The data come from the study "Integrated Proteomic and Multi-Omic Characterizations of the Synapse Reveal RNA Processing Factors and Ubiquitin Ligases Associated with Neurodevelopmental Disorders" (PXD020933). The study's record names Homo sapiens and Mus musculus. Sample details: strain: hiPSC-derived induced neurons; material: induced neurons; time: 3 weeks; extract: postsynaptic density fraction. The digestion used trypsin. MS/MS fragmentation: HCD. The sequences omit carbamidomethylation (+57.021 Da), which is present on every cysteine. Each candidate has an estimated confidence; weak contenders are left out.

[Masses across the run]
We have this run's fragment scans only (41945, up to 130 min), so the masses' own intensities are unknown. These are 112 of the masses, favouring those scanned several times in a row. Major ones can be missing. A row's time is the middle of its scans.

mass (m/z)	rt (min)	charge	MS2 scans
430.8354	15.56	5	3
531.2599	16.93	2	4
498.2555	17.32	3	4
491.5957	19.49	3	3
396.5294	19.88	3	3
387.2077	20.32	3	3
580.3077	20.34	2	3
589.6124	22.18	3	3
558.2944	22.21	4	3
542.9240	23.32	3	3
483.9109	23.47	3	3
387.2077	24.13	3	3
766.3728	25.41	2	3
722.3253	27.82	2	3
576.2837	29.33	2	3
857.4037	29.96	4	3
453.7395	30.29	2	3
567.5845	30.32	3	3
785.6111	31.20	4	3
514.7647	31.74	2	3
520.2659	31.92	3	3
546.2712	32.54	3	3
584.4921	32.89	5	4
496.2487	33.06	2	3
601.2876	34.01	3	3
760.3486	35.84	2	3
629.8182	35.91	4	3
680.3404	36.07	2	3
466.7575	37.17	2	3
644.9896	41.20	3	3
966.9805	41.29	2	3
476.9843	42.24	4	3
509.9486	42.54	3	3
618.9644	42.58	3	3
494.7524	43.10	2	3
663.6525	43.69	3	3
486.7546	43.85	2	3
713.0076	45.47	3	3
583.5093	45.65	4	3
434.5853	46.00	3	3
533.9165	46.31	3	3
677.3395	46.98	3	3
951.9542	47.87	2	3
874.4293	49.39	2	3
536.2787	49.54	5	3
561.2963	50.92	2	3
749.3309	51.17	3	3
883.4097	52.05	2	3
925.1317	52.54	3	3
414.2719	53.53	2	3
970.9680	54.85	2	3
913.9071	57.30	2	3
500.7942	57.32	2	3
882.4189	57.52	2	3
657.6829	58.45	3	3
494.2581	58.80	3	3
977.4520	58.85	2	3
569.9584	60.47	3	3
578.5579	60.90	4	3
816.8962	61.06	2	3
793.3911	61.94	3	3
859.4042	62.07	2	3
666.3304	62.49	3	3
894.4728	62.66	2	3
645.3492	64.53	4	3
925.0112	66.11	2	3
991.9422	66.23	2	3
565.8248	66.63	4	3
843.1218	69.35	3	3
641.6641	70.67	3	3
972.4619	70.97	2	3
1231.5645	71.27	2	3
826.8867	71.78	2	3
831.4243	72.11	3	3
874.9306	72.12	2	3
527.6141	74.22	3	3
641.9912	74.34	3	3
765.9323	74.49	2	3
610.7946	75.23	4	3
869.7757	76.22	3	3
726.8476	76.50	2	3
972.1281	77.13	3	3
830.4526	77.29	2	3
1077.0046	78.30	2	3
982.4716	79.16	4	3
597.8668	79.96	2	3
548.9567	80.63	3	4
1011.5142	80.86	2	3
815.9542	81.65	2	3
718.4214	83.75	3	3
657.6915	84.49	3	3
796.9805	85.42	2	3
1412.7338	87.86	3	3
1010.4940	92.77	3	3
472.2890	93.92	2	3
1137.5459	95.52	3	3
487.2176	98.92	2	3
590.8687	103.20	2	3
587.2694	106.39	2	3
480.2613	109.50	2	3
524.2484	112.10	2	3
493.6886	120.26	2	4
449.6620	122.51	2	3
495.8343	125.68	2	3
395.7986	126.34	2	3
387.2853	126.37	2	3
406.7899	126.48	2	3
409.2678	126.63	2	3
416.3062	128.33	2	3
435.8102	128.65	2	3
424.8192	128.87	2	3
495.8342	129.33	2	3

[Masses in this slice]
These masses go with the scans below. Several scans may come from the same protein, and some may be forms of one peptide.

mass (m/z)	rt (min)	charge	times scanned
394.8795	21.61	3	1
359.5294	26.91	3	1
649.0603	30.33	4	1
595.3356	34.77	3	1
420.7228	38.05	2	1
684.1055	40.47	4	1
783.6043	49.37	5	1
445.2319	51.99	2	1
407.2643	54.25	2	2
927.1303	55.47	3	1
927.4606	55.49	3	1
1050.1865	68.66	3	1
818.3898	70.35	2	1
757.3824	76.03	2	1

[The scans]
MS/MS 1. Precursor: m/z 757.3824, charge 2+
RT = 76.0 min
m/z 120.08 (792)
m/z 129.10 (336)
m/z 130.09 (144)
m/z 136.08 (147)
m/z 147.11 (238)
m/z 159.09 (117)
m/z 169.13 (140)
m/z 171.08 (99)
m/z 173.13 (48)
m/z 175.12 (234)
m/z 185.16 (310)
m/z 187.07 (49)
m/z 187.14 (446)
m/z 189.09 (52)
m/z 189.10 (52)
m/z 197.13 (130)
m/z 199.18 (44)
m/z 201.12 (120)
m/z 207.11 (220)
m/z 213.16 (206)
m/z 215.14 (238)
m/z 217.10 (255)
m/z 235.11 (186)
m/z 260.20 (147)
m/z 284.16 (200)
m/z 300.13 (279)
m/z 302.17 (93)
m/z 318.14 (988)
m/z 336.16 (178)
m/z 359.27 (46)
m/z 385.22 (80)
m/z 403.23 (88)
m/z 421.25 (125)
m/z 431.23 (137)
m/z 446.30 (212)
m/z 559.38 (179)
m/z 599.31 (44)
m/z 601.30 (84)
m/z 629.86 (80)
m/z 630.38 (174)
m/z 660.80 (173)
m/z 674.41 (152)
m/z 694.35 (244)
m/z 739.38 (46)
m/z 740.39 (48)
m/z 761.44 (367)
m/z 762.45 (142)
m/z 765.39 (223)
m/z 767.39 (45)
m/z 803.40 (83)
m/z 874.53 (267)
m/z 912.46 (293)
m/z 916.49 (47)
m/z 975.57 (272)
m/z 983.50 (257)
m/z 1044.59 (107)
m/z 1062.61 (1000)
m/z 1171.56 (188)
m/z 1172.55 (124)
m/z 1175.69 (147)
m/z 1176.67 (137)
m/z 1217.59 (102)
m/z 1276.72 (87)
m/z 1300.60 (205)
Top candidate: VLEGMAFAGFVSER with an M+1 precursor
Match confidence: 0.90
Ions assigned:
m/z 120.08 (792) <imm. F>
m/z 129.10 (336) <?>
m/z 130.09 (144) <?>
m/z 136.08 (147) <?>
m/z 147.11 (238) <?>
m/z 159.09 (117) <?>
m/z 169.13 (140) <?>
m/z 171.08 (99) <?>
m/z 173.13 (48) <?>
m/z 175.12 (234) <y1>
m/z 185.16 (310) <a2>
m/z 187.07 (49) <?>
m/z 187.14 (446) <?>
m/z 189.09 (52) <?>
m/z 189.10 (52) <?>
m/z 197.13 (130) <?>
m/z 199.18 (44) <?>
m/z 201.12 (120) <?>
m/z 207.11 (220) <?>
m/z 213.16 (206) <b2>
m/z 215.14 (238) <?>
m/z 217.10 (255) <?>
m/z 235.11 (186) <?>
m/z 260.20 (147) <?>
m/z 284.16 (200) <?>
m/z 300.13 (279) <?>
m/z 302.17 (93) <?>
m/z 318.14 (988) <?>
m/z 336.16 (178) <?>
m/z 359.27 (46) <?>
m/z 385.22 (80) <?>
m/z 403.23 (88) <?>
m/z 421.25 (125) <?>
m/z 431.23 (137) <?>
m/z 446.30 (212) <?>
m/z 559.38 (179) <?>
m/z 599.31 (44) <?>
m/z 601.30 (84) <b6>
m/z 629.86 (80) <?>
m/z 630.38 (174) <?>
m/z 660.80 (173) <?>
m/z 674.41 (152) <?>
m/z 694.35 (244) <y6>
m/z 739.38 (46) <?>
m/z 740.39 (48) <?>
m/z 761.44 (367) <?>
m/z 762.45 (142) <?>
m/z 765.39 (223) <y7>
m/z 767.39 (45) <?>
m/z 803.40 (83) <?>
m/z 874.53 (267) <?>
m/z 912.46 (293) <y8>
m/z 916.49 (47) <?>
m/z 975.57 (272) <?>
m/z 983.50 (257) <y9>
m/z 1044.59 (107) <?>
m/z 1062.61 (1000) <?>
m/z 1171.56 (188) <y11>
m/z 1172.55 (124) <?>
m/z 1175.69 (147) <?>
m/z 1176.67 (137) <?>
m/z 1217.59 (102) <?>
m/z 1276.72 (87) <?>
m/z 1300.60 (205) <y12>
Probable co-eluting peptide: FSTISTLSDISVLK (2+, m/z 755.92): y1 147.11, b2 235.11, y2 260.20, b3 336.16, y3 359.27, y4 446.30, y5 559.38, y6 674.41, y7 761.44, y9 975.57, y10 1062.61, y11 1175.69

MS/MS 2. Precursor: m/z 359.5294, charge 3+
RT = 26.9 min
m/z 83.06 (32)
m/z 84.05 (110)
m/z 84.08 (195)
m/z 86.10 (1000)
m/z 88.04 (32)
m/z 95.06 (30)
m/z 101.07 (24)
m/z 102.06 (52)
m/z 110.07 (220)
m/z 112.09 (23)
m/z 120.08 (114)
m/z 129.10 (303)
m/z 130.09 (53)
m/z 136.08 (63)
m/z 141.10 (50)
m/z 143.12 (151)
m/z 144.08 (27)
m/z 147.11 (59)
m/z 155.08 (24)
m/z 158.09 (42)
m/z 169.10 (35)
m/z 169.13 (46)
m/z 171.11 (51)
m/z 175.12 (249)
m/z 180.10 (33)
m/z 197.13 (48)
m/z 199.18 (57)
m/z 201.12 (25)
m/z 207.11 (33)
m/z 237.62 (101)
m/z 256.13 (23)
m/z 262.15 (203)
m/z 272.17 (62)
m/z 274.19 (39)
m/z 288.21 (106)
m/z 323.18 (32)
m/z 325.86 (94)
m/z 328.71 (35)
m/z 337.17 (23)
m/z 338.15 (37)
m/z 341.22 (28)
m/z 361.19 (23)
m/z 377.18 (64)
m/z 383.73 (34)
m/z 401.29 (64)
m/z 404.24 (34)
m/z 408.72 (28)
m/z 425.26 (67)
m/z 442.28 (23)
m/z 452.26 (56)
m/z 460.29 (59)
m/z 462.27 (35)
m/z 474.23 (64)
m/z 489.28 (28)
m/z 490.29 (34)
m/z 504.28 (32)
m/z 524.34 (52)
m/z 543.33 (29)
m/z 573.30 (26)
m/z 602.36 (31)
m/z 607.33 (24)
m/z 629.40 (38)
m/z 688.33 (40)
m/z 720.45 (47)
Top candidate: LFKDVPDSR
Match confidence: 0.99
Source protein: Diacylglycerol kinase alpha (DGKA, P23743)
Ions assigned:
m/z 83.06 (32) <?>
m/z 84.05 (110) <?>
m/z 84.08 (195) <imm. K-NH3>
m/z 86.10 (1000) <imm. L/I>
m/z 88.04 (32) <imm. D>
m/z 95.06 (30) <?>
m/z 101.07 (24) <?>
m/z 102.06 (52) <?>
m/z 110.07 (220) <?>
m/z 112.09 (23) <imm. R-NH3>
m/z 120.08 (114) <imm. F>
m/z 129.10 (303) <?>
m/z 130.09 (53) <?>
m/z 136.08 (63) <?>
m/z 141.10 (50) <?>
m/z 143.12 (151) <?>
m/z 144.08 (27) <?>
m/z 147.11 (59) <?>
m/z 155.08 (24) <?>
m/z 158.09 (42) <y1-NH3>
m/z 169.10 (35) <?>
m/z 169.13 (46) <internal VP-CO>
m/z 171.11 (51) <?>
m/z 175.12 (249) <y1>
m/z 180.10 (33) <?>
m/z 197.13 (48) <internal VP>
m/z 199.18 (57) <?>
m/z 201.12 (25) <?>
m/z 207.11 (33) <?>
m/z 237.62 (101) <y4^2>
m/z 256.13 (23) <?>
m/z 262.15 (203) <y2>
m/z 272.17 (62) <?>
m/z 274.19 (39) <?>
m/z 288.21 (106) <?>
m/z 323.18 (32) <?>
m/z 325.86 (94) <?>
m/z 328.71 (35) <?>
m/z 337.17 (23) <?>
m/z 338.15 (37) <?>
m/z 341.22 (28) <?>
m/z 361.19 (23) <?>
m/z 377.18 (64) <y3>
m/z 383.73 (34) <?>
m/z 401.29 (64) <?>
m/z 404.24 (34) <?>
m/z 408.72 (28) <y7^2>
m/z 425.26 (67) <?>
m/z 442.28 (23) <?>
m/z 452.26 (56) <?>
m/z 460.29 (59) <?>
m/z 462.27 (35) <?>
m/z 474.23 (64) <y4>
m/z 489.28 (28) <?>
m/z 490.29 (34) <?>
m/z 504.28 (32) <b4>
m/z 524.34 (52) <?>
m/z 543.33 (29) <?>
m/z 573.30 (26) <y5>
m/z 602.36 (31) <?>
m/z 607.33 (24) <?>
m/z 629.40 (38) <?>
m/z 688.33 (40) <y6>
m/z 720.45 (47) <?>

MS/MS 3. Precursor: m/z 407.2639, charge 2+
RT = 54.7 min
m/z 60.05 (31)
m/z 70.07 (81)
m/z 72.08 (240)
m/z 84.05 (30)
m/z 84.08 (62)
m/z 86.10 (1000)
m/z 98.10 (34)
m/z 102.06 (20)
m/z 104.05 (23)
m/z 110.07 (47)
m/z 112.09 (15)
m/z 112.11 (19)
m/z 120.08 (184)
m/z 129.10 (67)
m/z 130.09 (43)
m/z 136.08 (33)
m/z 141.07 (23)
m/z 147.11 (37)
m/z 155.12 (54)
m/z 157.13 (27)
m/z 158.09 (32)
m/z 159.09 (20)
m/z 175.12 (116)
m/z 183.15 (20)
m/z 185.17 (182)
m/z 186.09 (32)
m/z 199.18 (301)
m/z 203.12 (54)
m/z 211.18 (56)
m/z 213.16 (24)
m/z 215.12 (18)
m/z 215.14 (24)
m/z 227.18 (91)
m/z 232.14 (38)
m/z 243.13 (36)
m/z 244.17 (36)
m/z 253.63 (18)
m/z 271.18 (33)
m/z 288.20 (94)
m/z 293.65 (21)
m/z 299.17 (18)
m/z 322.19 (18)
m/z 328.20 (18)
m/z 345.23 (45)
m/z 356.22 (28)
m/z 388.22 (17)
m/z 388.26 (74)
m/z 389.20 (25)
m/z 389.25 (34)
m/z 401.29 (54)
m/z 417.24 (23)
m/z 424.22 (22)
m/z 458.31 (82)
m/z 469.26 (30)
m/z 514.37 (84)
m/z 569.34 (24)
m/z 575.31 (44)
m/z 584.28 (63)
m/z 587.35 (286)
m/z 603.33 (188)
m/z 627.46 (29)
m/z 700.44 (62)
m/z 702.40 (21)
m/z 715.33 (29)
Top candidate: LLELIGR
Match confidence: 0.95
Source protein: Bone morphogenetic protein receptor type-2 (BMPR2, Q13873) (or a close relative)
Ions assigned:
m/z 60.05 (31) <?>
m/z 70.07 (81) <?>
m/z 72.08 (240) <?>
m/z 84.05 (30) <imm. E-H2O>
m/z 84.08 (62) <?>
m/z 86.10 (1000) <imm. L/I>
m/z 98.10 (34) <?>
m/z 102.06 (20) <imm. E>
m/z 104.05 (23) <?>
m/z 110.07 (47) <?>
m/z 112.09 (15) <imm. R-NH3>
m/z 112.11 (19) <?>
m/z 120.08 (184) <?>
m/z 129.10 (67) <?>
m/z 130.09 (43) <?>
m/z 136.08 (33) <?>
m/z 141.07 (23) <?>
m/z 147.11 (37) <?>
m/z 155.12 (54) <?>
m/z 157.13 (27) <?>
m/z 158.09 (32) <y1-NH3>
m/z 159.09 (20) <?>
m/z 175.12 (116) <y1>
m/z 183.15 (20) <?>
m/z 185.17 (182) <?>
m/z 186.09 (32) <?>
m/z 199.18 (301) <a2>
m/z 203.12 (54) <?>
m/z 211.18 (56) <?>
m/z 213.16 (24) <?>
m/z 215.12 (18) <y2-NH3>
m/z 215.14 (24) <internal LE-CO>
m/z 227.18 (91) <b2>
m/z 232.14 (38) <y2>
m/z 243.13 (36) <internal LE>
m/z 244.17 (36) <?>
m/z 253.63 (18) <?>
m/z 271.18 (33) <?>
m/z 288.20 (94) <?>
m/z 293.65 (21) <?>
m/z 299.17 (18) <?>
m/z 322.19 (18) <?>
m/z 328.20 (18) <y3-NH3>
m/z 345.23 (45) <y3>
m/z 356.22 (28) <b3>
m/z 388.22 (17) <?>
m/z 388.26 (74) <?>
m/z 389.20 (25) <?>
m/z 389.25 (34) <?>
m/z 401.29 (54) <?>
m/z 417.24 (23) <?>
m/z 424.22 (22) <?>
m/z 458.31 (82) <y4>
m/z 469.26 (30) <?>
m/z 514.37 (84) <?>
m/z 569.34 (24) <y5-H2O>
m/z 575.31 (44) <?>
m/z 584.28 (63) <?>
m/z 587.35 (286) <y5>
m/z 603.33 (188) <?>
m/z 627.46 (29) <?>
m/z 700.44 (62) <y6>
m/z 702.40 (21) <?>
m/z 715.33 (29) <?>

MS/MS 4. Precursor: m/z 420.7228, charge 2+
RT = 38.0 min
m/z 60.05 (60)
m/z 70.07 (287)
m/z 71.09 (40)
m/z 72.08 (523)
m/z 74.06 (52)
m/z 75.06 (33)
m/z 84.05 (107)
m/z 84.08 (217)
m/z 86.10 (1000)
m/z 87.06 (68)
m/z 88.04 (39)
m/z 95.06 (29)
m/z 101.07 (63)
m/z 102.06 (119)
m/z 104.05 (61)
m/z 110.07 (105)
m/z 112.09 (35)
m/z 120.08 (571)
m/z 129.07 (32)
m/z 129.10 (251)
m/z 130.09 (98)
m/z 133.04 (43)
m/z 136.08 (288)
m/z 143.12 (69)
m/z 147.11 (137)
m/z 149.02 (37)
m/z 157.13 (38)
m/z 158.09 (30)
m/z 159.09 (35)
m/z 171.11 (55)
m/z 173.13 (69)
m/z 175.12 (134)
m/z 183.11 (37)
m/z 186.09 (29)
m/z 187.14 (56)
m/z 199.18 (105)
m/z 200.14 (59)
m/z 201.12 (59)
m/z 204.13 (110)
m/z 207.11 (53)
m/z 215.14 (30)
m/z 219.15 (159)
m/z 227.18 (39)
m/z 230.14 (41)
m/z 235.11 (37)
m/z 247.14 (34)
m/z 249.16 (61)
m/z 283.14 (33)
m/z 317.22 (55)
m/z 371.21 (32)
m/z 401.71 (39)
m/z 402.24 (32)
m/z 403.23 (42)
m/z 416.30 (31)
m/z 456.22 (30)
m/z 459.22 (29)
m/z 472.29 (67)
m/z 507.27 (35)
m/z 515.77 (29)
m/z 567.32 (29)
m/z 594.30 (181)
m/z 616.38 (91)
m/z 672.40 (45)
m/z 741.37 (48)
Top candidate: VFSFANR
Match confidence: 0.95
Source protein: Bone morphogenetic protein receptor type-2 (BMPR2, Q13873)
Ions assigned:
m/z 60.05 (60) <imm. S>
m/z 70.07 (287) <?>
m/z 71.09 (40) <?>
m/z 72.08 (523) <imm. V>
m/z 74.06 (52) <?>
m/z 75.06 (33) <?>
m/z 84.05 (107) <?>
m/z 84.08 (217) <?>
m/z 86.10 (1000) <?>
m/z 87.06 (68) <imm. N>
m/z 88.04 (39) <?>
m/z 95.06 (29) <?>
m/z 101.07 (63) <?>
m/z 102.06 (119) <?>
m/z 104.05 (61) <?>
m/z 110.07 (105) <?>
m/z 112.09 (35) <imm. R-NH3>
m/z 120.08 (571) <imm. F>
m/z 129.07 (32) <?>
m/z 129.10 (251) <?>
m/z 130.09 (98) <?>
m/z 133.04 (43) <?>
m/z 136.08 (288) <?>
m/z 143.12 (69) <?>
m/z 147.11 (137) <?>
m/z 149.02 (37) <?>
m/z 157.13 (38) <?>
m/z 158.09 (30) <y1-NH3>
m/z 159.09 (35) <?>
m/z 171.11 (55) <?>
m/z 173.13 (69) <?>
m/z 175.12 (134) <y1>
m/z 183.11 (37) <?>
m/z 186.09 (29) <?>
m/z 187.14 (56) <?>
m/z 199.18 (105) <?>
m/z 200.14 (59) <?>
m/z 201.12 (59) <?>
m/z 204.13 (110) <?>
m/z 207.11 (53) <?>
m/z 215.14 (30) <?>
m/z 219.15 (159) <a2>
m/z 227.18 (39) <?>
m/z 230.14 (41) <?>
m/z 235.11 (37) <?>
m/z 247.14 (34) <b2>
m/z 249.16 (61) <?>
m/z 283.14 (33) <?>
m/z 317.22 (55) <?>
m/z 371.21 (32) <?>
m/z 401.71 (39) <?>
m/z 402.24 (32) <?>
m/z 403.23 (42) <?>
m/z 416.30 (31) <?>
m/z 456.22 (30) <?>
m/z 459.22 (29) <?>
m/z 472.29 (67) <?>
m/z 507.27 (35) <y4>
m/z 515.77 (29) <?>
m/z 567.32 (29) <?>
m/z 594.30 (181) <y5>
m/z 616.38 (91) <?>
m/z 672.40 (45) <?>
m/z 741.37 (48) <y6>

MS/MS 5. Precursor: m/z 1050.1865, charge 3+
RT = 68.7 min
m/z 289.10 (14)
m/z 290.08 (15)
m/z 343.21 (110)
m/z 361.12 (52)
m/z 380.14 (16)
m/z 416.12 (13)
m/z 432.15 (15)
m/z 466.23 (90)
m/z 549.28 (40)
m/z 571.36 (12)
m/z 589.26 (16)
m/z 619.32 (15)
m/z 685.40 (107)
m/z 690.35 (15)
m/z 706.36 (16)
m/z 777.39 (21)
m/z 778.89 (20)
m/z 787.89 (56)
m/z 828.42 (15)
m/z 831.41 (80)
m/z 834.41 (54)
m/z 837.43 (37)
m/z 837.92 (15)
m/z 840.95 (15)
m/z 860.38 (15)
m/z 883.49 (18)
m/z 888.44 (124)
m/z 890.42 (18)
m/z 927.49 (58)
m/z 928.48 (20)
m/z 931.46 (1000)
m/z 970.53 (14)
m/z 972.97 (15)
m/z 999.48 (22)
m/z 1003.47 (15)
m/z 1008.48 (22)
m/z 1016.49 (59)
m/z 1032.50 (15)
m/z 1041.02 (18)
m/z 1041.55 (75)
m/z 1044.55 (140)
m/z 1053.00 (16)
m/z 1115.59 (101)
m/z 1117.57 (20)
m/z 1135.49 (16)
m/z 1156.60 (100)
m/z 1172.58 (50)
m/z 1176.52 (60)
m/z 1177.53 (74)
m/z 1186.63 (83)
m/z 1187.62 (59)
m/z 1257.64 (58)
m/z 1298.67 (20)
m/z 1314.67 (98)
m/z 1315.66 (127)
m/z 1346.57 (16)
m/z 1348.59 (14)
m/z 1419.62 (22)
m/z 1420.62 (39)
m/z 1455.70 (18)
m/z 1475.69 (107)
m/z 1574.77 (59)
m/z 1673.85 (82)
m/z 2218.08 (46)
Top candidate: RLTISNPTSADTGPYVCEAALPGSAFEPAR
Match confidence: 0.99
Source protein: Protein sidekick-1 (SDK1, Q7Z5N4)
Ions assigned:
m/z 289.10 (14) <?>
m/z 290.08 (15) <internal CE>
m/z 343.21 (110) <y3>
m/z 361.12 (52) <internal CEA>
m/z 380.14 (16) <?>
m/z 416.12 (13) <?>
m/z 432.15 (15) <internal CEAA>
m/z 466.23 (90) <y9^2>
m/z 549.28 (40) <y11-H2O^2>
m/z 571.36 (12) <b5>
m/z 589.26 (16) <internal PGSAFE>
m/z 619.32 (15) <y5>
m/z 685.40 (107) <b6>
m/z 690.35 (15) <y6>
m/z 706.36 (16) <b14^2>
m/z 777.39 (21) <y7>
m/z 778.89 (20) <b15-H2O^2>
m/z 787.89 (56) <b15^2>
m/z 828.42 (15) <b16-H2O^2>
m/z 831.41 (80) <?>
m/z 834.41 (54) <y8>
m/z 837.43 (37) <b16^2>
m/z 837.92 (15) <?>
m/z 840.95 (15) <?>
m/z 860.38 (15) <?>
m/z 883.49 (18) <b8>
m/z 888.44 (124) <?>
m/z 890.42 (18) <?>
m/z 927.49 (58) <?>
m/z 928.48 (20) <?>
m/z 931.46 (1000) <y9>
m/z 970.53 (14) <b9>
m/z 972.97 (15) <b18-H2O^2>
m/z 999.48 (22) <?>
m/z 1003.47 (15) <?>
m/z 1008.48 (22) <b19-H2O^2>
m/z 1016.49 (59) <?>
m/z 1032.50 (15) <?>
m/z 1041.02 (18) <?>
m/z 1041.55 (75) <?>
m/z 1044.55 (140) <y10>
m/z 1053.00 (16) <b20^2>
m/z 1115.59 (101) <y11>
m/z 1117.57 (20) <?>
m/z 1135.49 (16) <?>
m/z 1156.60 (100) <b11>
m/z 1172.58 (50) <?>
m/z 1176.52 (60) <?>
m/z 1177.53 (74) <?>
m/z 1186.63 (83) <y12>
m/z 1187.62 (59) <?>
m/z 1257.64 (58) <b12>
m/z 1298.67 (20) <?>
m/z 1314.67 (98) <b13>
m/z 1315.66 (127) <y13>
m/z 1346.57 (16) <?>
m/z 1348.59 (14) <?>
m/z 1419.62 (22) <?>
m/z 1420.62 (39) <?>
m/z 1455.70 (18) <?>
m/z 1475.69 (107) <y14>
m/z 1574.77 (59) <b15>
m/z 1673.85 (82) <b16>
m/z 2218.08 (46) <b21>

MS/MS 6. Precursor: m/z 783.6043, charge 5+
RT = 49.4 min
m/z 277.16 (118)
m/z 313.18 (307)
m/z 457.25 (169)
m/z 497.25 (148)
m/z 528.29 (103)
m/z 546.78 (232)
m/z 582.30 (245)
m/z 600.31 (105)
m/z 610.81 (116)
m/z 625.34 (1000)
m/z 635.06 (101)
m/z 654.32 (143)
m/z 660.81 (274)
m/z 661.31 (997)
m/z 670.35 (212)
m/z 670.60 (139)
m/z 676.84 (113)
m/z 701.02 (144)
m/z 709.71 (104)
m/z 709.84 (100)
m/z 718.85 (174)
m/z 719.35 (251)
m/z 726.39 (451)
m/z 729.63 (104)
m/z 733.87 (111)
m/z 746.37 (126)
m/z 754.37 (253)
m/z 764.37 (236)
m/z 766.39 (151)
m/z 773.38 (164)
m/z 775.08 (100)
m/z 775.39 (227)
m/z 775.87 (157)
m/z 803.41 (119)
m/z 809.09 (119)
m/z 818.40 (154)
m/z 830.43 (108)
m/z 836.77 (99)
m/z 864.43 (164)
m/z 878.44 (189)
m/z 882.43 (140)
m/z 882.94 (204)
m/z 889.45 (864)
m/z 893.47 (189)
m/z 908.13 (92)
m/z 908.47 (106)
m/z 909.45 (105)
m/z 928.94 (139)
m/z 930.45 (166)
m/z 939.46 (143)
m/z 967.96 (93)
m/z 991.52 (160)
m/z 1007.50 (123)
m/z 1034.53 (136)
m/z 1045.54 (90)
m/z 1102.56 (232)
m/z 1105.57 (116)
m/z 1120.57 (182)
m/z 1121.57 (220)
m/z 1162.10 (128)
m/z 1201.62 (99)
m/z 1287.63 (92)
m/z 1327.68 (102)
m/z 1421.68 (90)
Top candidate: APAPHRYEAVAGSEAGAQLHPVITTQSAGGVYTPAGPGAR with an M+1 precursor
Match confidence: 0.85
Alternative assignments: something else, 0.15
Source protein: Protein sidekick-1 (SDK1, Q7Z5N4)
Ions assigned:
m/z 277.16 (118) <?>
m/z 313.18 (307) <y7^2>
m/z 457.25 (169) <y5>
m/z 497.25 (148) <b9^2>
m/z 528.29 (103) <y6>
m/z 546.78 (232) <b10^2>
m/z 582.30 (245) <b11^2>
m/z 600.31 (105) <?>
m/z 610.81 (116) <b12^2>
m/z 625.34 (1000) <y7>
m/z 635.06 (101) <?>
m/z 654.32 (143) <b13^2>
m/z 660.81 (274) <?>
m/z 661.31 (997) <?>
m/z 670.35 (212) <?>
m/z 670.60 (139) <?>
m/z 676.84 (113) <?>
m/z 701.02 (144) <?>
m/z 709.71 (104) <?>
m/z 709.84 (100) <b14-H2O^2>
m/z 718.85 (174) <b14^2>
m/z 719.35 (251) <b14^2+i>
m/z 726.39 (451) <y8>
m/z 729.63 (104) <?>
m/z 733.87 (111) <?>
m/z 746.37 (126) <?>
m/z 754.37 (253) <b15^2>
m/z 764.37 (236) <?>
m/z 766.39 (151) <?>
m/z 773.38 (164) <?>
m/z 775.08 (100) <b23^3>
m/z 775.39 (227) <?>
m/z 775.87 (157) <?>
m/z 803.41 (119) <?>
m/z 809.09 (119) <?>
m/z 818.40 (154) <b17^2>
m/z 830.43 (108) <?>
m/z 836.77 (99) <?>
m/z 864.43 (164) <?>
m/z 878.44 (189) <?>
m/z 882.43 (140) <b18^2>
m/z 882.94 (204) <b18^2+i>
m/z 889.45 (864) <y9>
m/z 893.47 (189) <y19-NH3^2>
m/z 908.13 (92) <?>
m/z 908.47 (106) <?>
m/z 909.45 (105) <?>
m/z 928.94 (139) <?>
m/z 930.45 (166) <b19-NH3^2>
m/z 939.46 (143) <?>
m/z 967.96 (93) <?>
m/z 991.52 (160) <?>
m/z 1007.50 (123) <b20^2>
m/z 1034.53 (136) <?>
m/z 1045.54 (90) <y11>
m/z 1102.56 (232) <y12>
m/z 1105.57 (116) <b22^2>
m/z 1120.57 (182) <?>
m/z 1121.57 (220) <?>
m/z 1162.10 (128) <b23^2>
m/z 1201.62 (99) <?>
m/z 1287.63 (92) <?>
m/z 1327.68 (102) <?>
m/z 1421.68 (90) <?>

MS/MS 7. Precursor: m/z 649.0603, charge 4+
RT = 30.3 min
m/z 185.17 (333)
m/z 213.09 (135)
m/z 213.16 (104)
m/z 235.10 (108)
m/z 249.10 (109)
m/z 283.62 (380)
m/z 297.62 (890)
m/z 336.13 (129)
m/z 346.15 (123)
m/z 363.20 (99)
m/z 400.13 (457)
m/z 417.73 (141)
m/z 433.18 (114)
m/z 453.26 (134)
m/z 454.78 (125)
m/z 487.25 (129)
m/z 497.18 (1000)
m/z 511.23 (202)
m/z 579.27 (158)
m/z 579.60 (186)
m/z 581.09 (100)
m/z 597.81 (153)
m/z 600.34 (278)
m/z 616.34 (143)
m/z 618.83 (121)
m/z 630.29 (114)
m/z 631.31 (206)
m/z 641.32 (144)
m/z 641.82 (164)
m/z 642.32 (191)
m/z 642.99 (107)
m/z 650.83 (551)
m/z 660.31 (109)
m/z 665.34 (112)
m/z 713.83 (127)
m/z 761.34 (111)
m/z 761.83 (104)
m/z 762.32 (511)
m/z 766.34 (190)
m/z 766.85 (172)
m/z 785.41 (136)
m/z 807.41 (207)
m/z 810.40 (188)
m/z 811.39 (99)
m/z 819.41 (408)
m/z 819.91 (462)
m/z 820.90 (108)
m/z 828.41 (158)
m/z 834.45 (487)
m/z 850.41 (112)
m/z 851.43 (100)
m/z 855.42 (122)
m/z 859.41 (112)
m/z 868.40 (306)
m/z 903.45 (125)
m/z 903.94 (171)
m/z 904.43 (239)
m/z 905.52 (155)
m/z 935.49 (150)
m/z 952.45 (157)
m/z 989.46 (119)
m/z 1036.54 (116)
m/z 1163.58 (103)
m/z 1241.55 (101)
Top candidate: IVTIHECDSGEASSATTPHPATSPK
Match confidence: 0.90
Source protein: Voltage-dependent calcium channel beta subunit-associated regulatory protein (CBARP, Q8N350)
Ions assigned:
m/z 185.17 (333) <a2>
m/z 213.09 (135) <?>
m/z 213.16 (104) <b2>
m/z 235.10 (108) <?>
m/z 249.10 (109) <?>
m/z 283.62 (380) <?>
m/z 297.62 (890) <?>
m/z 336.13 (129) <?>
m/z 346.15 (123) <?>
m/z 363.20 (99) <?>
m/z 400.13 (457) <?>
m/z 417.73 (141) <y8^2>
m/z 433.18 (114) <?>
m/z 453.26 (134) <?>
m/z 454.78 (125) <?>
m/z 487.25 (129) <?>
m/z 497.18 (1000) <?>
m/z 511.23 (202) <?>
m/z 579.27 (158) <?>
m/z 579.60 (186) <?>
m/z 581.09 (100) <?>
m/z 597.81 (153) <y12^2>
m/z 600.34 (278) <y6>
m/z 616.34 (143) <?>
m/z 618.83 (121) <?>
m/z 630.29 (114) <?>
m/z 631.31 (206) <?>
m/z 641.32 (144) <y13^2>
m/z 641.82 (164) <?>
m/z 642.32 (191) <?>
m/z 642.99 (107) <?>
m/z 650.83 (551) <?>
m/z 660.31 (109) <?>
m/z 665.34 (112) <?>
m/z 713.83 (127) <?>
m/z 761.34 (111) <?>
m/z 761.83 (104) <?>
m/z 762.32 (511) <?>
m/z 766.34 (190) <?>
m/z 766.85 (172) <?>
m/z 785.41 (136) <?>
m/z 807.41 (207) <?>
m/z 810.40 (188) <?>
m/z 811.39 (99) <?>
m/z 819.41 (408) <?>
m/z 819.91 (462) <?>
m/z 820.90 (108) <?>
m/z 828.41 (158) <?>
m/z 834.45 (487) <y8>
m/z 850.41 (112) <?>
m/z 851.43 (100) <?>
m/z 855.42 (122) <?>
m/z 859.41 (112) <?>
m/z 868.40 (306) <?>
m/z 903.45 (125) <?>
m/z 903.94 (171) <?>
m/z 904.43 (239) <?>
m/z 905.52 (155) <?>
m/z 935.49 (150) <y9>
m/z 952.45 (157) <?>
m/z 989.46 (119) <?>
m/z 1036.54 (116) <y10>
m/z 1163.58 (103) <?>
m/z 1241.55 (101) <b11>

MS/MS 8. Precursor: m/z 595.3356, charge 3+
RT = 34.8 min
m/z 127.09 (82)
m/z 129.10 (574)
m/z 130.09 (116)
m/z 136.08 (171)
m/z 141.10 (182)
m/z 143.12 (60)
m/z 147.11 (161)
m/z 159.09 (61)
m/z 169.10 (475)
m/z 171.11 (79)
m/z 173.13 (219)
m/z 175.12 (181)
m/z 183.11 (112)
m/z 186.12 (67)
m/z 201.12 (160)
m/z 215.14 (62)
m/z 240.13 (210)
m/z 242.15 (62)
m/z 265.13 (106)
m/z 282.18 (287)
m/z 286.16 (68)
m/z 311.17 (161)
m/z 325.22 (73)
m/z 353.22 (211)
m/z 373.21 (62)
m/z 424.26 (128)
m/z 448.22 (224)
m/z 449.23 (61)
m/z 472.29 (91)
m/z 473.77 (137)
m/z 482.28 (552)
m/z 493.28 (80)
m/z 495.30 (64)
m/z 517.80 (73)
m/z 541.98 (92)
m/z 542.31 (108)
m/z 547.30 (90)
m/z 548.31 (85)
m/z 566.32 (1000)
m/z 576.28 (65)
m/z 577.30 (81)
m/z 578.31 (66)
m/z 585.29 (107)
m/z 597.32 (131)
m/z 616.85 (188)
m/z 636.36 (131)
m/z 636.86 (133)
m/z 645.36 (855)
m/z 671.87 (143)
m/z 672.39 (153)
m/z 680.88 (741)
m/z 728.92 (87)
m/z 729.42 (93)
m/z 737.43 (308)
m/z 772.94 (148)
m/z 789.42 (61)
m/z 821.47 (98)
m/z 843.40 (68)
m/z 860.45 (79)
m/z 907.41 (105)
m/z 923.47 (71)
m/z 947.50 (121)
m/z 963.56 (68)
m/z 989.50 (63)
Top candidate: AAPALAGTPAPPAGAARPAR
Match confidence: 0.90
Source protein: Voltage-dependent calcium channel beta subunit-associated regulatory protein (CBARP, Q8N350)
Ions assigned:
m/z 127.09 (82) <?>
m/z 129.10 (574) <?>
m/z 130.09 (116) <?>
m/z 136.08 (171) <?>
m/z 141.10 (182) <internal AP-CO>
m/z 143.12 (60) <?>
m/z 147.11 (161) <?>
m/z 159.09 (61) <?>
m/z 169.10 (475) <internal AP>
m/z 171.11 (79) <?>
m/z 173.13 (219) <?>
m/z 175.12 (181) <y1>
m/z 183.11 (112) <?>
m/z 186.12 (67) <?>
m/z 201.12 (160) <?>
m/z 215.14 (62) <?>
m/z 240.13 (210) <b3>
m/z 242.15 (62) <internal LAG>
m/z 265.13 (106) <?>
m/z 282.18 (287) <internal PAL>
m/z 286.16 (68) <?>
m/z 311.17 (161) <b4>
m/z 325.22 (73) <?>
m/z 353.22 (211) <internal APAL>
m/z 373.21 (62) <?>
m/z 424.26 (128) <b5>
m/z 448.22 (224) <?>
m/z 449.23 (61) <?>
m/z 472.29 (91) <?>
m/z 473.77 (137) <y10-NH3^2>
m/z 482.28 (552) <y10^2>
m/z 493.28 (80) <?>
m/z 495.30 (64) <b6>
m/z 517.80 (73) <y11^2>
m/z 541.98 (92) <?>
m/z 542.31 (108) <?>
m/z 547.30 (90) <?>
m/z 548.31 (85) <?>
m/z 566.32 (1000) <y12^2>
m/z 576.28 (65) <?>
m/z 577.30 (81) <?>
m/z 578.31 (66) <?>
m/z 585.29 (107) <?>
m/z 597.32 (131) <?>
m/z 616.85 (188) <y13^2>
m/z 636.36 (131) <y14-H2O^2>
m/z 636.86 (133) <y14-H2O^2+i>
m/z 645.36 (855) <y14^2>
m/z 671.87 (143) <y15-H2O^2>
m/z 672.39 (153) <?>
m/z 680.88 (741) <y15^2>
m/z 728.92 (87) <?>
m/z 729.42 (93) <?>
m/z 737.43 (308) <y16^2>
m/z 772.94 (148) <y17^2>
m/z 789.42 (61) <?>
m/z 821.47 (98) <?>
m/z 843.40 (68) <?>
m/z 860.45 (79) <?>
m/z 907.41 (105) <?>
m/z 923.47 (71) <?>
m/z 947.50 (121) <?>
m/z 963.56 (68) <y10>
m/z 989.50 (63) <?>

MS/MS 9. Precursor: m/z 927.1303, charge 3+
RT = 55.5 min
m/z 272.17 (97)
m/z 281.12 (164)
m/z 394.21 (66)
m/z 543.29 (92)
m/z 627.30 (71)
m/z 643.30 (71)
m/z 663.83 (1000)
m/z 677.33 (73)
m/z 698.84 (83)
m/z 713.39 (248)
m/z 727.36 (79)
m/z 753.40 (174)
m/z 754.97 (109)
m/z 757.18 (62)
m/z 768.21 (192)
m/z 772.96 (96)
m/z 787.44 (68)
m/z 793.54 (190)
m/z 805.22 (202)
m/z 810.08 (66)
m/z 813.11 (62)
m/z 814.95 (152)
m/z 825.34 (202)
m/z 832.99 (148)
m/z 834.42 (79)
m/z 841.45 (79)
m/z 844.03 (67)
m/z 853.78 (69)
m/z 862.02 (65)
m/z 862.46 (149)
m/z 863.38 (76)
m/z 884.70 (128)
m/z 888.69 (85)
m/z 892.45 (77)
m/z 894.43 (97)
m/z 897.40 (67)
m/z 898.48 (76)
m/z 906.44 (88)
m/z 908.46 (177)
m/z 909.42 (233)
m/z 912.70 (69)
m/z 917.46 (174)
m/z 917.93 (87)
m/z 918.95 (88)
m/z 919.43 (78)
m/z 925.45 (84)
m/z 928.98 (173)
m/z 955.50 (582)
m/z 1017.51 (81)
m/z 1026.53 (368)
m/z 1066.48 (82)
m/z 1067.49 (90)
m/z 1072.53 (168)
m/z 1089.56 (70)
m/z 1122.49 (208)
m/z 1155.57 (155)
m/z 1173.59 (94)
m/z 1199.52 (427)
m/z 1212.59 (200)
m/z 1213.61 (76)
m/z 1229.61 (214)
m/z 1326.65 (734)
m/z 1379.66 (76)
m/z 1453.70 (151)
Top candidate: IKSMFLQM(+15.99)GTTAGPSGEAGGGAGLAEAPR with an M+1 precursor
Match confidence: 0.50
Alternative assignments: IKSM(+15.99)FLQMGTTAGPSGEAGGGAGLAEAPR with an M+1 precursor, 0.35; IKSM(+15.99)FLQ(+0.98)MGTTAGPSGEAGGGAGLAEAPR, 0.05
Source protein: Neurabin-2 (PPP1R9B, Q96SB3)
Ions assigned (top candidate):
m/z 272.17 (97) <y2>
m/z 281.12 (164) <?>
m/z 394.21 (66) <?>
m/z 543.29 (92) <y5>
m/z 627.30 (71) <?>
m/z 643.30 (71) <?>
m/z 663.83 (1000) <?>
m/z 677.33 (73) <?>
m/z 698.84 (83) <y16^2>
m/z 713.39 (248) <y7>
m/z 727.36 (79) <y17^2>
m/z 753.40 (174) <?>
m/z 754.97 (109) <?>
m/z 757.18 (62) <?>
m/z 768.21 (192) <?>
m/z 772.96 (96) <?>
m/z 787.44 (68) <?>
m/z 793.54 (190) <?>
m/z 805.22 (202) <?>
m/z 810.08 (66) <?>
m/z 813.11 (62) <?>
m/z 814.95 (152) <?>
m/z 825.34 (202) <?>
m/z 832.99 (148) <?>
m/z 834.42 (79) <?>
m/z 841.45 (79) <y9>
m/z 844.03 (67) <?>
m/z 853.78 (69) <?>
m/z 862.02 (65) <?>
m/z 862.46 (149) <?>
m/z 863.38 (76) <?>
m/z 884.70 (128) <?>
m/z 888.69 (85) <?>
m/z 892.45 (77) <y21^2>
m/z 894.43 (97) <?>
m/z 897.40 (67) <?>
m/z 898.48 (76) <y10>
m/z 906.44 (88) <?>
m/z 908.46 (177) <?>
m/z 909.42 (233) <?>
m/z 912.70 (69) <?>
m/z 917.46 (174) <?>
m/z 917.93 (87) <?>
m/z 918.95 (88) <?>
m/z 919.43 (78) <?>
m/z 925.45 (84) <?>
m/z 928.98 (173) <?>
m/z 955.50 (582) <y11>
m/z 1017.51 (81) <?>
m/z 1026.53 (368) <y12>
m/z 1066.48 (82) <?>
m/z 1067.49 (90) <?>
m/z 1072.53 (168) <?>
m/z 1089.56 (70) <?>
m/z 1122.49 (208) <?>
m/z 1155.57 (155) <y13>
m/z 1173.59 (94) <?>
m/z 1199.52 (427) <?>
m/z 1212.59 (200) <y14>
m/z 1213.61 (76) <?>
m/z 1229.61 (214) <?>
m/z 1326.65 (734) <?>
m/z 1379.66 (76) <y16-NH3>
m/z 1453.70 (151) <y17>

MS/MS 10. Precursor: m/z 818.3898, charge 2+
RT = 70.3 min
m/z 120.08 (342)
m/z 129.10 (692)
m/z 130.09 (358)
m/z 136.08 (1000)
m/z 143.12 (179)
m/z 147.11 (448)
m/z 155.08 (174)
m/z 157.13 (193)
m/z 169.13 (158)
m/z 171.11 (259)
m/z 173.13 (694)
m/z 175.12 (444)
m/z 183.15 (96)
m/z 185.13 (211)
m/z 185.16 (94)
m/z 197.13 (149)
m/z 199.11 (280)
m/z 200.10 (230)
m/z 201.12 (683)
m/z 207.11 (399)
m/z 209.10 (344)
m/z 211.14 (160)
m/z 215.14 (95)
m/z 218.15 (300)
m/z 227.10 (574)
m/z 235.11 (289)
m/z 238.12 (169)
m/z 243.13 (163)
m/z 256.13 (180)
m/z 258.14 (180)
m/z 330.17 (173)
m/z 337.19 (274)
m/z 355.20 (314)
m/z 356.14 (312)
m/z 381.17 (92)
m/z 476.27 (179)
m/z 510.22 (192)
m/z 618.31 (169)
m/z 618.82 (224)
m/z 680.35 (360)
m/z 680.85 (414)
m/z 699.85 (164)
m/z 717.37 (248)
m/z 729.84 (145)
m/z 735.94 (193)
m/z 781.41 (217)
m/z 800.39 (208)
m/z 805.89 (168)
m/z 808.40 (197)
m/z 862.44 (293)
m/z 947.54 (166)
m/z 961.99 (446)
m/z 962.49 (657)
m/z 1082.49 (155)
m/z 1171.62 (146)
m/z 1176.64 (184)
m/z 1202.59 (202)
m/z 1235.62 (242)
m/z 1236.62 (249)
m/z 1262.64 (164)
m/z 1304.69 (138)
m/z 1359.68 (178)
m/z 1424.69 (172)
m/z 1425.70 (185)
Top candidate: no confident match

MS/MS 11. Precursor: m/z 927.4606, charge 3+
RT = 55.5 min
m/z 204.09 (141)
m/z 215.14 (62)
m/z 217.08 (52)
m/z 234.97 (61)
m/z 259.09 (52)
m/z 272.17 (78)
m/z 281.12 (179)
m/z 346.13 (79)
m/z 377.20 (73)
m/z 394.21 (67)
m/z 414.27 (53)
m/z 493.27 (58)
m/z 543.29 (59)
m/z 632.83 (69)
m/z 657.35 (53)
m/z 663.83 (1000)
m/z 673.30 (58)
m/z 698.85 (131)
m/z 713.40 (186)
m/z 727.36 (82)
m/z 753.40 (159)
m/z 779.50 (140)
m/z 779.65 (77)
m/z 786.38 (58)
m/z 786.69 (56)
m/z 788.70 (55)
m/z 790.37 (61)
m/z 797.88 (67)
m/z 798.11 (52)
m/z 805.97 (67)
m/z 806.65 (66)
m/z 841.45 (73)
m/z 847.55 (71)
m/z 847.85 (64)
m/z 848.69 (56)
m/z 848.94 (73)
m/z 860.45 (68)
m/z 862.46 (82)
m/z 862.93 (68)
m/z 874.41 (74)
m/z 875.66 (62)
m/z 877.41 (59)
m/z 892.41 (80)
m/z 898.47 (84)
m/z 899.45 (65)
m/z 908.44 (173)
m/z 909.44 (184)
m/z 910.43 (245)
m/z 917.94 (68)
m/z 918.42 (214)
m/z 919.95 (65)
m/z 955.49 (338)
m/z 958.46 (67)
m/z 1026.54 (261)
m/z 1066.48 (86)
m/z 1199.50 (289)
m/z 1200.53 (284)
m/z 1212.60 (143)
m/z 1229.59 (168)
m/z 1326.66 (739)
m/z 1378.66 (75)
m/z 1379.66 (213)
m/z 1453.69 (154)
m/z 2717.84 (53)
Top candidate: IKSMFLQM(+15.99)GTTAGPSGEAGGGAGLAEAPR with an M+2 precursor
Match confidence: 0.35
Alternative assignments: IKSM(+15.99)FLQMGTTAGPSGEAGGGAGLAEAPR with an M+2 precursor, 0.30; IKSM(+15.99)FLQ(+0.98)MGTTAGPSGEAGGGAGLAEAPR with an M+1 precursor, 0.25
Source protein: Neurabin-2 (PPP1R9B, Q96SB3)
Ions assigned (top candidate):
m/z 204.09 (141) <?>
m/z 215.14 (62) <?>
m/z 217.08 (52) <?>
m/z 234.97 (61) <?>
m/z 259.09 (52) <?>
m/z 272.17 (78) <y2>
m/z 281.12 (179) <?>
m/z 346.13 (79) <?>
m/z 377.20 (73) <?>
m/z 394.21 (67) <?>
m/z 414.27 (53) <?>
m/z 493.27 (58) <?>
m/z 543.29 (59) <y5>
m/z 632.83 (69) <?>
m/z 657.35 (53) <?>
m/z 663.83 (1000) <?>
m/z 673.30 (58) <?>
m/z 698.85 (131) <y16^2>
m/z 713.40 (186) <y7>
m/z 727.36 (82) <y17^2>
m/z 753.40 (159) <?>
m/z 779.50 (140) <?>
m/z 779.65 (77) <?>
m/z 786.38 (58) <?>
m/z 786.69 (56) <?>
m/z 788.70 (55) <?>
m/z 790.37 (61) <?>
m/z 797.88 (67) <?>
m/z 798.11 (52) <?>
m/z 805.97 (67) <?>
m/z 806.65 (66) <?>
m/z 841.45 (73) <y9>
m/z 847.55 (71) <?>
m/z 847.85 (64) <?>
m/z 848.69 (56) <?>
m/z 848.94 (73) <?>
m/z 860.45 (68) <?>
m/z 862.46 (82) <?>
m/z 862.93 (68) <?>
m/z 874.41 (74) <?>
m/z 875.66 (62) <?>
m/z 877.41 (59) <?>
m/z 892.41 (80) <?>
m/z 898.47 (84) <y10>
m/z 899.45 (65) <?>
m/z 908.44 (173) <?>
m/z 909.44 (184) <?>
m/z 910.43 (245) <?>
m/z 917.94 (68) <?>
m/z 918.42 (214) <?>
m/z 919.95 (65) <?>
m/z 955.49 (338) <y11>
m/z 958.46 (67) <?>
m/z 1026.54 (261) <y12>
m/z 1066.48 (86) <?>
m/z 1199.50 (289) <?>
m/z 1200.53 (284) <?>
m/z 1212.60 (143) <y14>
m/z 1229.59 (168) <?>
m/z 1326.66 (739) <?>
m/z 1378.66 (75) <y16-H2O>
m/z 1379.66 (213) <y16-NH3>
m/z 1453.69 (154) <y17>
m/z 2717.84 (53) <?>

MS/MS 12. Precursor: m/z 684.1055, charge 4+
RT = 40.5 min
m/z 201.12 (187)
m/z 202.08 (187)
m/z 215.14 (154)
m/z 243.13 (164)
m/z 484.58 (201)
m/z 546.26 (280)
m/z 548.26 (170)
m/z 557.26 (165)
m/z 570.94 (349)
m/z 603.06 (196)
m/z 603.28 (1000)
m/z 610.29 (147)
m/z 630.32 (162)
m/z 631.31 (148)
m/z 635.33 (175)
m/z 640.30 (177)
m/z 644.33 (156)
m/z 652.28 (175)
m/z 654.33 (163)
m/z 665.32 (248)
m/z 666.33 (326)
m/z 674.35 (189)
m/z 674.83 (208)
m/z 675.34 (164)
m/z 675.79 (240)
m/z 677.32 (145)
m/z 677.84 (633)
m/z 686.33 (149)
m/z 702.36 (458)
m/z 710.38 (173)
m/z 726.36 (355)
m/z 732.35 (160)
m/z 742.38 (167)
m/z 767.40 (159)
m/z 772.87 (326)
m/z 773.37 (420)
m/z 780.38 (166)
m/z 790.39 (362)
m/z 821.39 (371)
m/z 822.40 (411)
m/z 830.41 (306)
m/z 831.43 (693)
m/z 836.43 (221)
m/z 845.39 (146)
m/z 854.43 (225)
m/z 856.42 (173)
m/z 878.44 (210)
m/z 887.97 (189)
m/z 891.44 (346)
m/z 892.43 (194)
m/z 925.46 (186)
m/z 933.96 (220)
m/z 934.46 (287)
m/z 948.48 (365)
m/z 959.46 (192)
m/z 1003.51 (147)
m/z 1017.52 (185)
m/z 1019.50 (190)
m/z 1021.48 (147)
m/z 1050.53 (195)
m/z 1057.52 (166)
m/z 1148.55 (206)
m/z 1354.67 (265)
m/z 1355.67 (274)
Top candidate: VHYARPSHPPPDPPILEGAVGGNEAR
Match confidence: 0.90
Source protein: GTPase-activating protein and VPS9 domain-containing protein 1 (GAPVD1, Q14C86)
Ions assigned:
m/z 201.12 (187) <?>
m/z 202.08 (187) <?>
m/z 215.14 (154) <?>
m/z 243.13 (164) <?>
m/z 484.58 (201) <b13^3>
m/z 546.26 (280) <y5>
m/z 548.26 (170) <?>
m/z 557.26 (165) <?>
m/z 570.94 (349) <?>
m/z 603.06 (196) <?>
m/z 603.28 (1000) <y6>
m/z 610.29 (147) <?>
m/z 630.32 (162) <?>
m/z 631.31 (148) <?>
m/z 635.33 (175) <b17^3>
m/z 640.30 (177) <?>
m/z 644.33 (156) <?>
m/z 652.28 (175) <?>
m/z 654.33 (163) <?>
m/z 665.32 (248) <?>
m/z 666.33 (326) <?>
m/z 674.35 (189) <?>
m/z 674.83 (208) <?>
m/z 675.34 (164) <?>
m/z 675.79 (240) <?>
m/z 677.32 (145) <?>
m/z 677.84 (633) <b12^2>
m/z 686.33 (149) <?>
m/z 702.36 (458) <y7>
m/z 710.38 (173) <?>
m/z 726.36 (355) <b13^2>
m/z 732.35 (160) <?>
m/z 742.38 (167) <?>
m/z 767.40 (159) <?>
m/z 772.87 (326) <?>
m/z 773.37 (420) <?>
m/z 780.38 (166) <?>
m/z 790.39 (362) <?>
m/z 821.39 (371) <?>
m/z 822.40 (411) <?>
m/z 830.41 (306) <y9>
m/z 831.43 (693) <b15^2>
m/z 836.43 (221) <y17-NH3^2>
m/z 845.39 (146) <?>
m/z 854.43 (225) <?>
m/z 856.42 (173) <?>
m/z 878.44 (210) <?>
m/z 887.97 (189) <b16^2>
m/z 891.44 (346) <?>
m/z 892.43 (194) <?>
m/z 925.46 (186) <?>
m/z 933.96 (220) <?>
m/z 934.46 (287) <?>
m/z 948.48 (365) <b8>
m/z 959.46 (192) <y10>
m/z 1003.51 (147) <?>
m/z 1017.52 (185) <?>
m/z 1019.50 (190) <?>
m/z 1021.48 (147) <?>
m/z 1050.53 (195) <?>
m/z 1057.52 (166) <?>
m/z 1148.55 (206) <?>
m/z 1354.67 (265) <b12>
m/z 1355.67 (274) <b12+i>

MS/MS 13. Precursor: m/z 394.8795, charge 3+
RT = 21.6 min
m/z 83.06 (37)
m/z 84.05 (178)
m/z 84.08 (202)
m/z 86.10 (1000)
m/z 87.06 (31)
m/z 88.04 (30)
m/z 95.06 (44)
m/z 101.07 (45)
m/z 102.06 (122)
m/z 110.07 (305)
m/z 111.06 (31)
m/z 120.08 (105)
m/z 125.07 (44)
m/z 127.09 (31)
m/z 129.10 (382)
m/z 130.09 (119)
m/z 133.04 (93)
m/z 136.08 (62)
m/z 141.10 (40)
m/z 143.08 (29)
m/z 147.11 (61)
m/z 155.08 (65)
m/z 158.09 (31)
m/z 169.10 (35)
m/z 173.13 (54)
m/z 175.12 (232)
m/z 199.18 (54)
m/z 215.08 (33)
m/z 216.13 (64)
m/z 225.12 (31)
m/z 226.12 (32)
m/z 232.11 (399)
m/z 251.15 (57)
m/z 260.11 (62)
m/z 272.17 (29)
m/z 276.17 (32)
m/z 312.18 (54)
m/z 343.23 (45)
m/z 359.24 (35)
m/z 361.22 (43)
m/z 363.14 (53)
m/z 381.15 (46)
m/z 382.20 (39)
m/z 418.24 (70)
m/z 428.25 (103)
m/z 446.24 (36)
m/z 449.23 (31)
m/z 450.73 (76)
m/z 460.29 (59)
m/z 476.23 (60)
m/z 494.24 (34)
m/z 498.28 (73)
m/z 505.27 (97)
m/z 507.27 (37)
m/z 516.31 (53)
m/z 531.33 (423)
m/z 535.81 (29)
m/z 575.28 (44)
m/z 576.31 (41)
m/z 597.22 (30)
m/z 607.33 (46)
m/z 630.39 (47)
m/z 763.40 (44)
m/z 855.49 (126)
Top candidate: ENHILASGSVR
Match confidence: 0.99
Source protein: Protein sidekick-1 (SDK1, Q7Z5N4)
Ions assigned:
m/z 83.06 (37) <?>
m/z 84.05 (178) <imm. E-H2O>
m/z 84.08 (202) <?>
m/z 86.10 (1000) <imm. L/I>
m/z 87.06 (31) <imm. N>
m/z 88.04 (30) <?>
m/z 95.06 (44) <?>
m/z 101.07 (45) <?>
m/z 102.06 (122) <a1>
m/z 110.07 (305) <imm. H>
m/z 111.06 (31) <?>
m/z 120.08 (105) <?>
m/z 125.07 (44) <?>
m/z 127.09 (31) <?>
m/z 129.10 (382) <?>
m/z 130.09 (119) <?>
m/z 133.04 (93) <?>
m/z 136.08 (62) <?>
m/z 141.10 (40) <?>
m/z 143.08 (29) <?>
m/z 147.11 (61) <?>
m/z 155.08 (65) <?>
m/z 158.09 (31) <y1-NH3>
m/z 169.10 (35) <?>
m/z 173.13 (54) <?>
m/z 175.12 (232) <y1>
m/z 199.18 (54) <?>
m/z 215.08 (33) <?>
m/z 216.13 (64) <?>
m/z 225.12 (31) <?>
m/z 226.12 (32) <?>
m/z 232.11 (399) <?>
m/z 251.15 (57) <?>
m/z 260.11 (62) <?>
m/z 272.17 (29) <?>
m/z 276.17 (32) <?>
m/z 312.18 (54) <?>
m/z 343.23 (45) <?>
m/z 359.24 (35) <?>
m/z 361.22 (43) <y3>
m/z 363.14 (53) <b3-H2O>
m/z 381.15 (46) <b3>
m/z 382.20 (39) <?>
m/z 418.24 (70) <y4>
m/z 428.25 (103) <?>
m/z 446.24 (36) <?>
m/z 449.23 (31) <?>
m/z 450.73 (76) <?>
m/z 460.29 (59) <?>
m/z 476.23 (60) <b4-H2O>
m/z 494.24 (34) <b4>
m/z 498.28 (73) <?>
m/z 505.27 (97) <y5>
m/z 507.27 (37) <?>
m/z 516.31 (53) <?>
m/z 531.33 (423) <?>
m/z 535.81 (29) <?>
m/z 575.28 (44) <?>
m/z 576.31 (41) <y6>
m/z 597.22 (30) <?>
m/z 607.33 (46) <b5>
m/z 630.39 (47) <?>
m/z 763.40 (44) <?>
m/z 855.49 (126) <?>

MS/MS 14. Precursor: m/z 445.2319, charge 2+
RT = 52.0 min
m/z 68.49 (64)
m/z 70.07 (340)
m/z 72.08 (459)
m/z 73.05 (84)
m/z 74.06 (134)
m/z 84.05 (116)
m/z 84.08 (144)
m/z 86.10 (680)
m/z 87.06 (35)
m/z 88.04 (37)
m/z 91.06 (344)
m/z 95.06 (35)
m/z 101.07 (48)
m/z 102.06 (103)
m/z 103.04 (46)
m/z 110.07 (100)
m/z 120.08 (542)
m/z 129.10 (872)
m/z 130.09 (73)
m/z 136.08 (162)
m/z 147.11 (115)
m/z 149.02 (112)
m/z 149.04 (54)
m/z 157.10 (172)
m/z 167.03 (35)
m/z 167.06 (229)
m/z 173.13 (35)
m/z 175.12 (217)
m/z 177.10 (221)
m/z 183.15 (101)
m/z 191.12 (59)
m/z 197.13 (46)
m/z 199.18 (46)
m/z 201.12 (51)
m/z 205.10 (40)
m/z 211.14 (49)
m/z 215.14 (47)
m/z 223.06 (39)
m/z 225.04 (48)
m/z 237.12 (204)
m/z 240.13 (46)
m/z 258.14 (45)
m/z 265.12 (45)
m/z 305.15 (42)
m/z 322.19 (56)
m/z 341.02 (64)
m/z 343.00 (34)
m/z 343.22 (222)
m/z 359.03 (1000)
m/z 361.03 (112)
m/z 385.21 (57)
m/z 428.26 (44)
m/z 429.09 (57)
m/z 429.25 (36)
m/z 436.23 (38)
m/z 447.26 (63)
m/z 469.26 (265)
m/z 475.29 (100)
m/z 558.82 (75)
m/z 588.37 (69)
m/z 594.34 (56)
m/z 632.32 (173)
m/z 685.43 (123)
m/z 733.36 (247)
Top candidate: GVTYFFR
Match confidence: 0.95
Source protein: Protein sidekick-1 (SDK1, Q7Z5N4)
Ions assigned:
m/z 68.49 (64) <?>
m/z 70.07 (340) <?>
m/z 72.08 (459) <imm. V>
m/z 73.05 (84) <?>
m/z 74.06 (134) <imm. T>
m/z 84.05 (116) <?>
m/z 84.08 (144) <?>
m/z 86.10 (680) <?>
m/z 87.06 (35) <?>
m/z 88.04 (37) <?>
m/z 91.06 (344) <?>
m/z 95.06 (35) <?>
m/z 101.07 (48) <?>
m/z 102.06 (103) <?>
m/z 103.04 (46) <?>
m/z 110.07 (100) <?>
m/z 120.08 (542) <imm. F>
m/z 129.10 (872) <a2>
m/z 130.09 (73) <?>
m/z 136.08 (162) <imm. Y>
m/z 147.11 (115) <?>
m/z 149.02 (112) <?>
m/z 149.04 (54) <?>
m/z 157.10 (172) <b2>
m/z 167.03 (35) <?>
m/z 167.06 (229) <?>
m/z 173.13 (35) <?>
m/z 175.12 (217) <y1>
m/z 177.10 (221) <?>
m/z 183.15 (101) <?>
m/z 191.12 (59) <?>
m/z 197.13 (46) <?>
m/z 199.18 (46) <?>
m/z 201.12 (51) <?>
m/z 205.10 (40) <?>
m/z 211.14 (49) <?>
m/z 215.14 (47) <?>
m/z 223.06 (39) <?>
m/z 225.04 (48) <?>
m/z 237.12 (204) <?>
m/z 240.13 (46) <b3-H2O>
m/z 258.14 (45) <b3>
m/z 265.12 (45) <?>
m/z 305.15 (42) <?>
m/z 322.19 (56) <y2>
m/z 341.02 (64) <?>
m/z 343.00 (34) <?>
m/z 343.22 (222) <?>
m/z 359.03 (1000) <?>
m/z 361.03 (112) <?>
m/z 385.21 (57) <?>
m/z 428.26 (44) <?>
m/z 429.09 (57) <?>
m/z 429.25 (36) <?>
m/z 436.23 (38) <parent-H2O^2>
m/z 447.26 (63) <?>
m/z 469.26 (265) <y3>
m/z 475.29 (100) <?>
m/z 558.82 (75) <?>
m/z 588.37 (69) <?>
m/z 594.34 (56) <?>
m/z 632.32 (173) <y4>
m/z 685.43 (123) <?>
m/z 733.36 (247) <y5>

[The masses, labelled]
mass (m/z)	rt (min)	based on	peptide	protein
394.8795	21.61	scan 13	ENHILASGSVR	SDK1
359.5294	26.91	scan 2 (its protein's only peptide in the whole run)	LFKDVPDSR	DGKA (rests on one peptide)
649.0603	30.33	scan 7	IVTIHECDSGEASSATTPHPATSPK	CBARP
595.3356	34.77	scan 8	AAPALAGTPAPPAGAARPAR	CBARP
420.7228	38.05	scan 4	VFSFANR	BMPR2
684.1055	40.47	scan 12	VHYARPSHPPPDPPILEGAVGGNEAR	GAPVD1
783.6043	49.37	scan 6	APAPHRYEAVAGSEAGAQLHPVITTQSAGGVYTPAGPGAR with an M+1 precursor	SDK1
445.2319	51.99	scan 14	GVTYFFR	SDK1
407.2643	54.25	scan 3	LLELIGR	BMPR2 (or a close relative)
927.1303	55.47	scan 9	IKSMFLQM(+15.99)GTTAGPSGEAGGGAGLAEAPR with an M+1 precursor (modification uncertain)	PPP1R9B
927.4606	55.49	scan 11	IKSMFLQM(+15.99)GTTAGPSGEAGGGAGLAEAPR with an M+2 precursor (modification uncertain)	PPP1R9B
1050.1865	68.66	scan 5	RLTISNPTSADTGPYVCEAALPGSAFEPAR	SDK1
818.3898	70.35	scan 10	unlabelled	-
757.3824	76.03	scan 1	VLEGMAFAGFVSER with an M+1 precursor	-

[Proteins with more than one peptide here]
- Scans 3 and 4: 2 peptides of Bone morphogenetic protein receptor type-2 (BMPR2, Q13873). These scans cover residues 205-211 and 231-237 of its 1038 residues. 1 of the peptides could also come from a close relative.
- Scans 5, 6, 13 and 14: 4 peptides of Protein sidekick-1 (SDK1, Q7Z5N4). These scans cover residues 346-375, 516-526, 1872-1878 and 2164-2203 of its 2213 residues.
- Scans 7 and 8: 2 peptides of Voltage-dependent calcium channel beta subunit-associated regulatory protein (CBARP, Q8N350). These scans cover residues 178-202 and 594-613 of its 705 residues.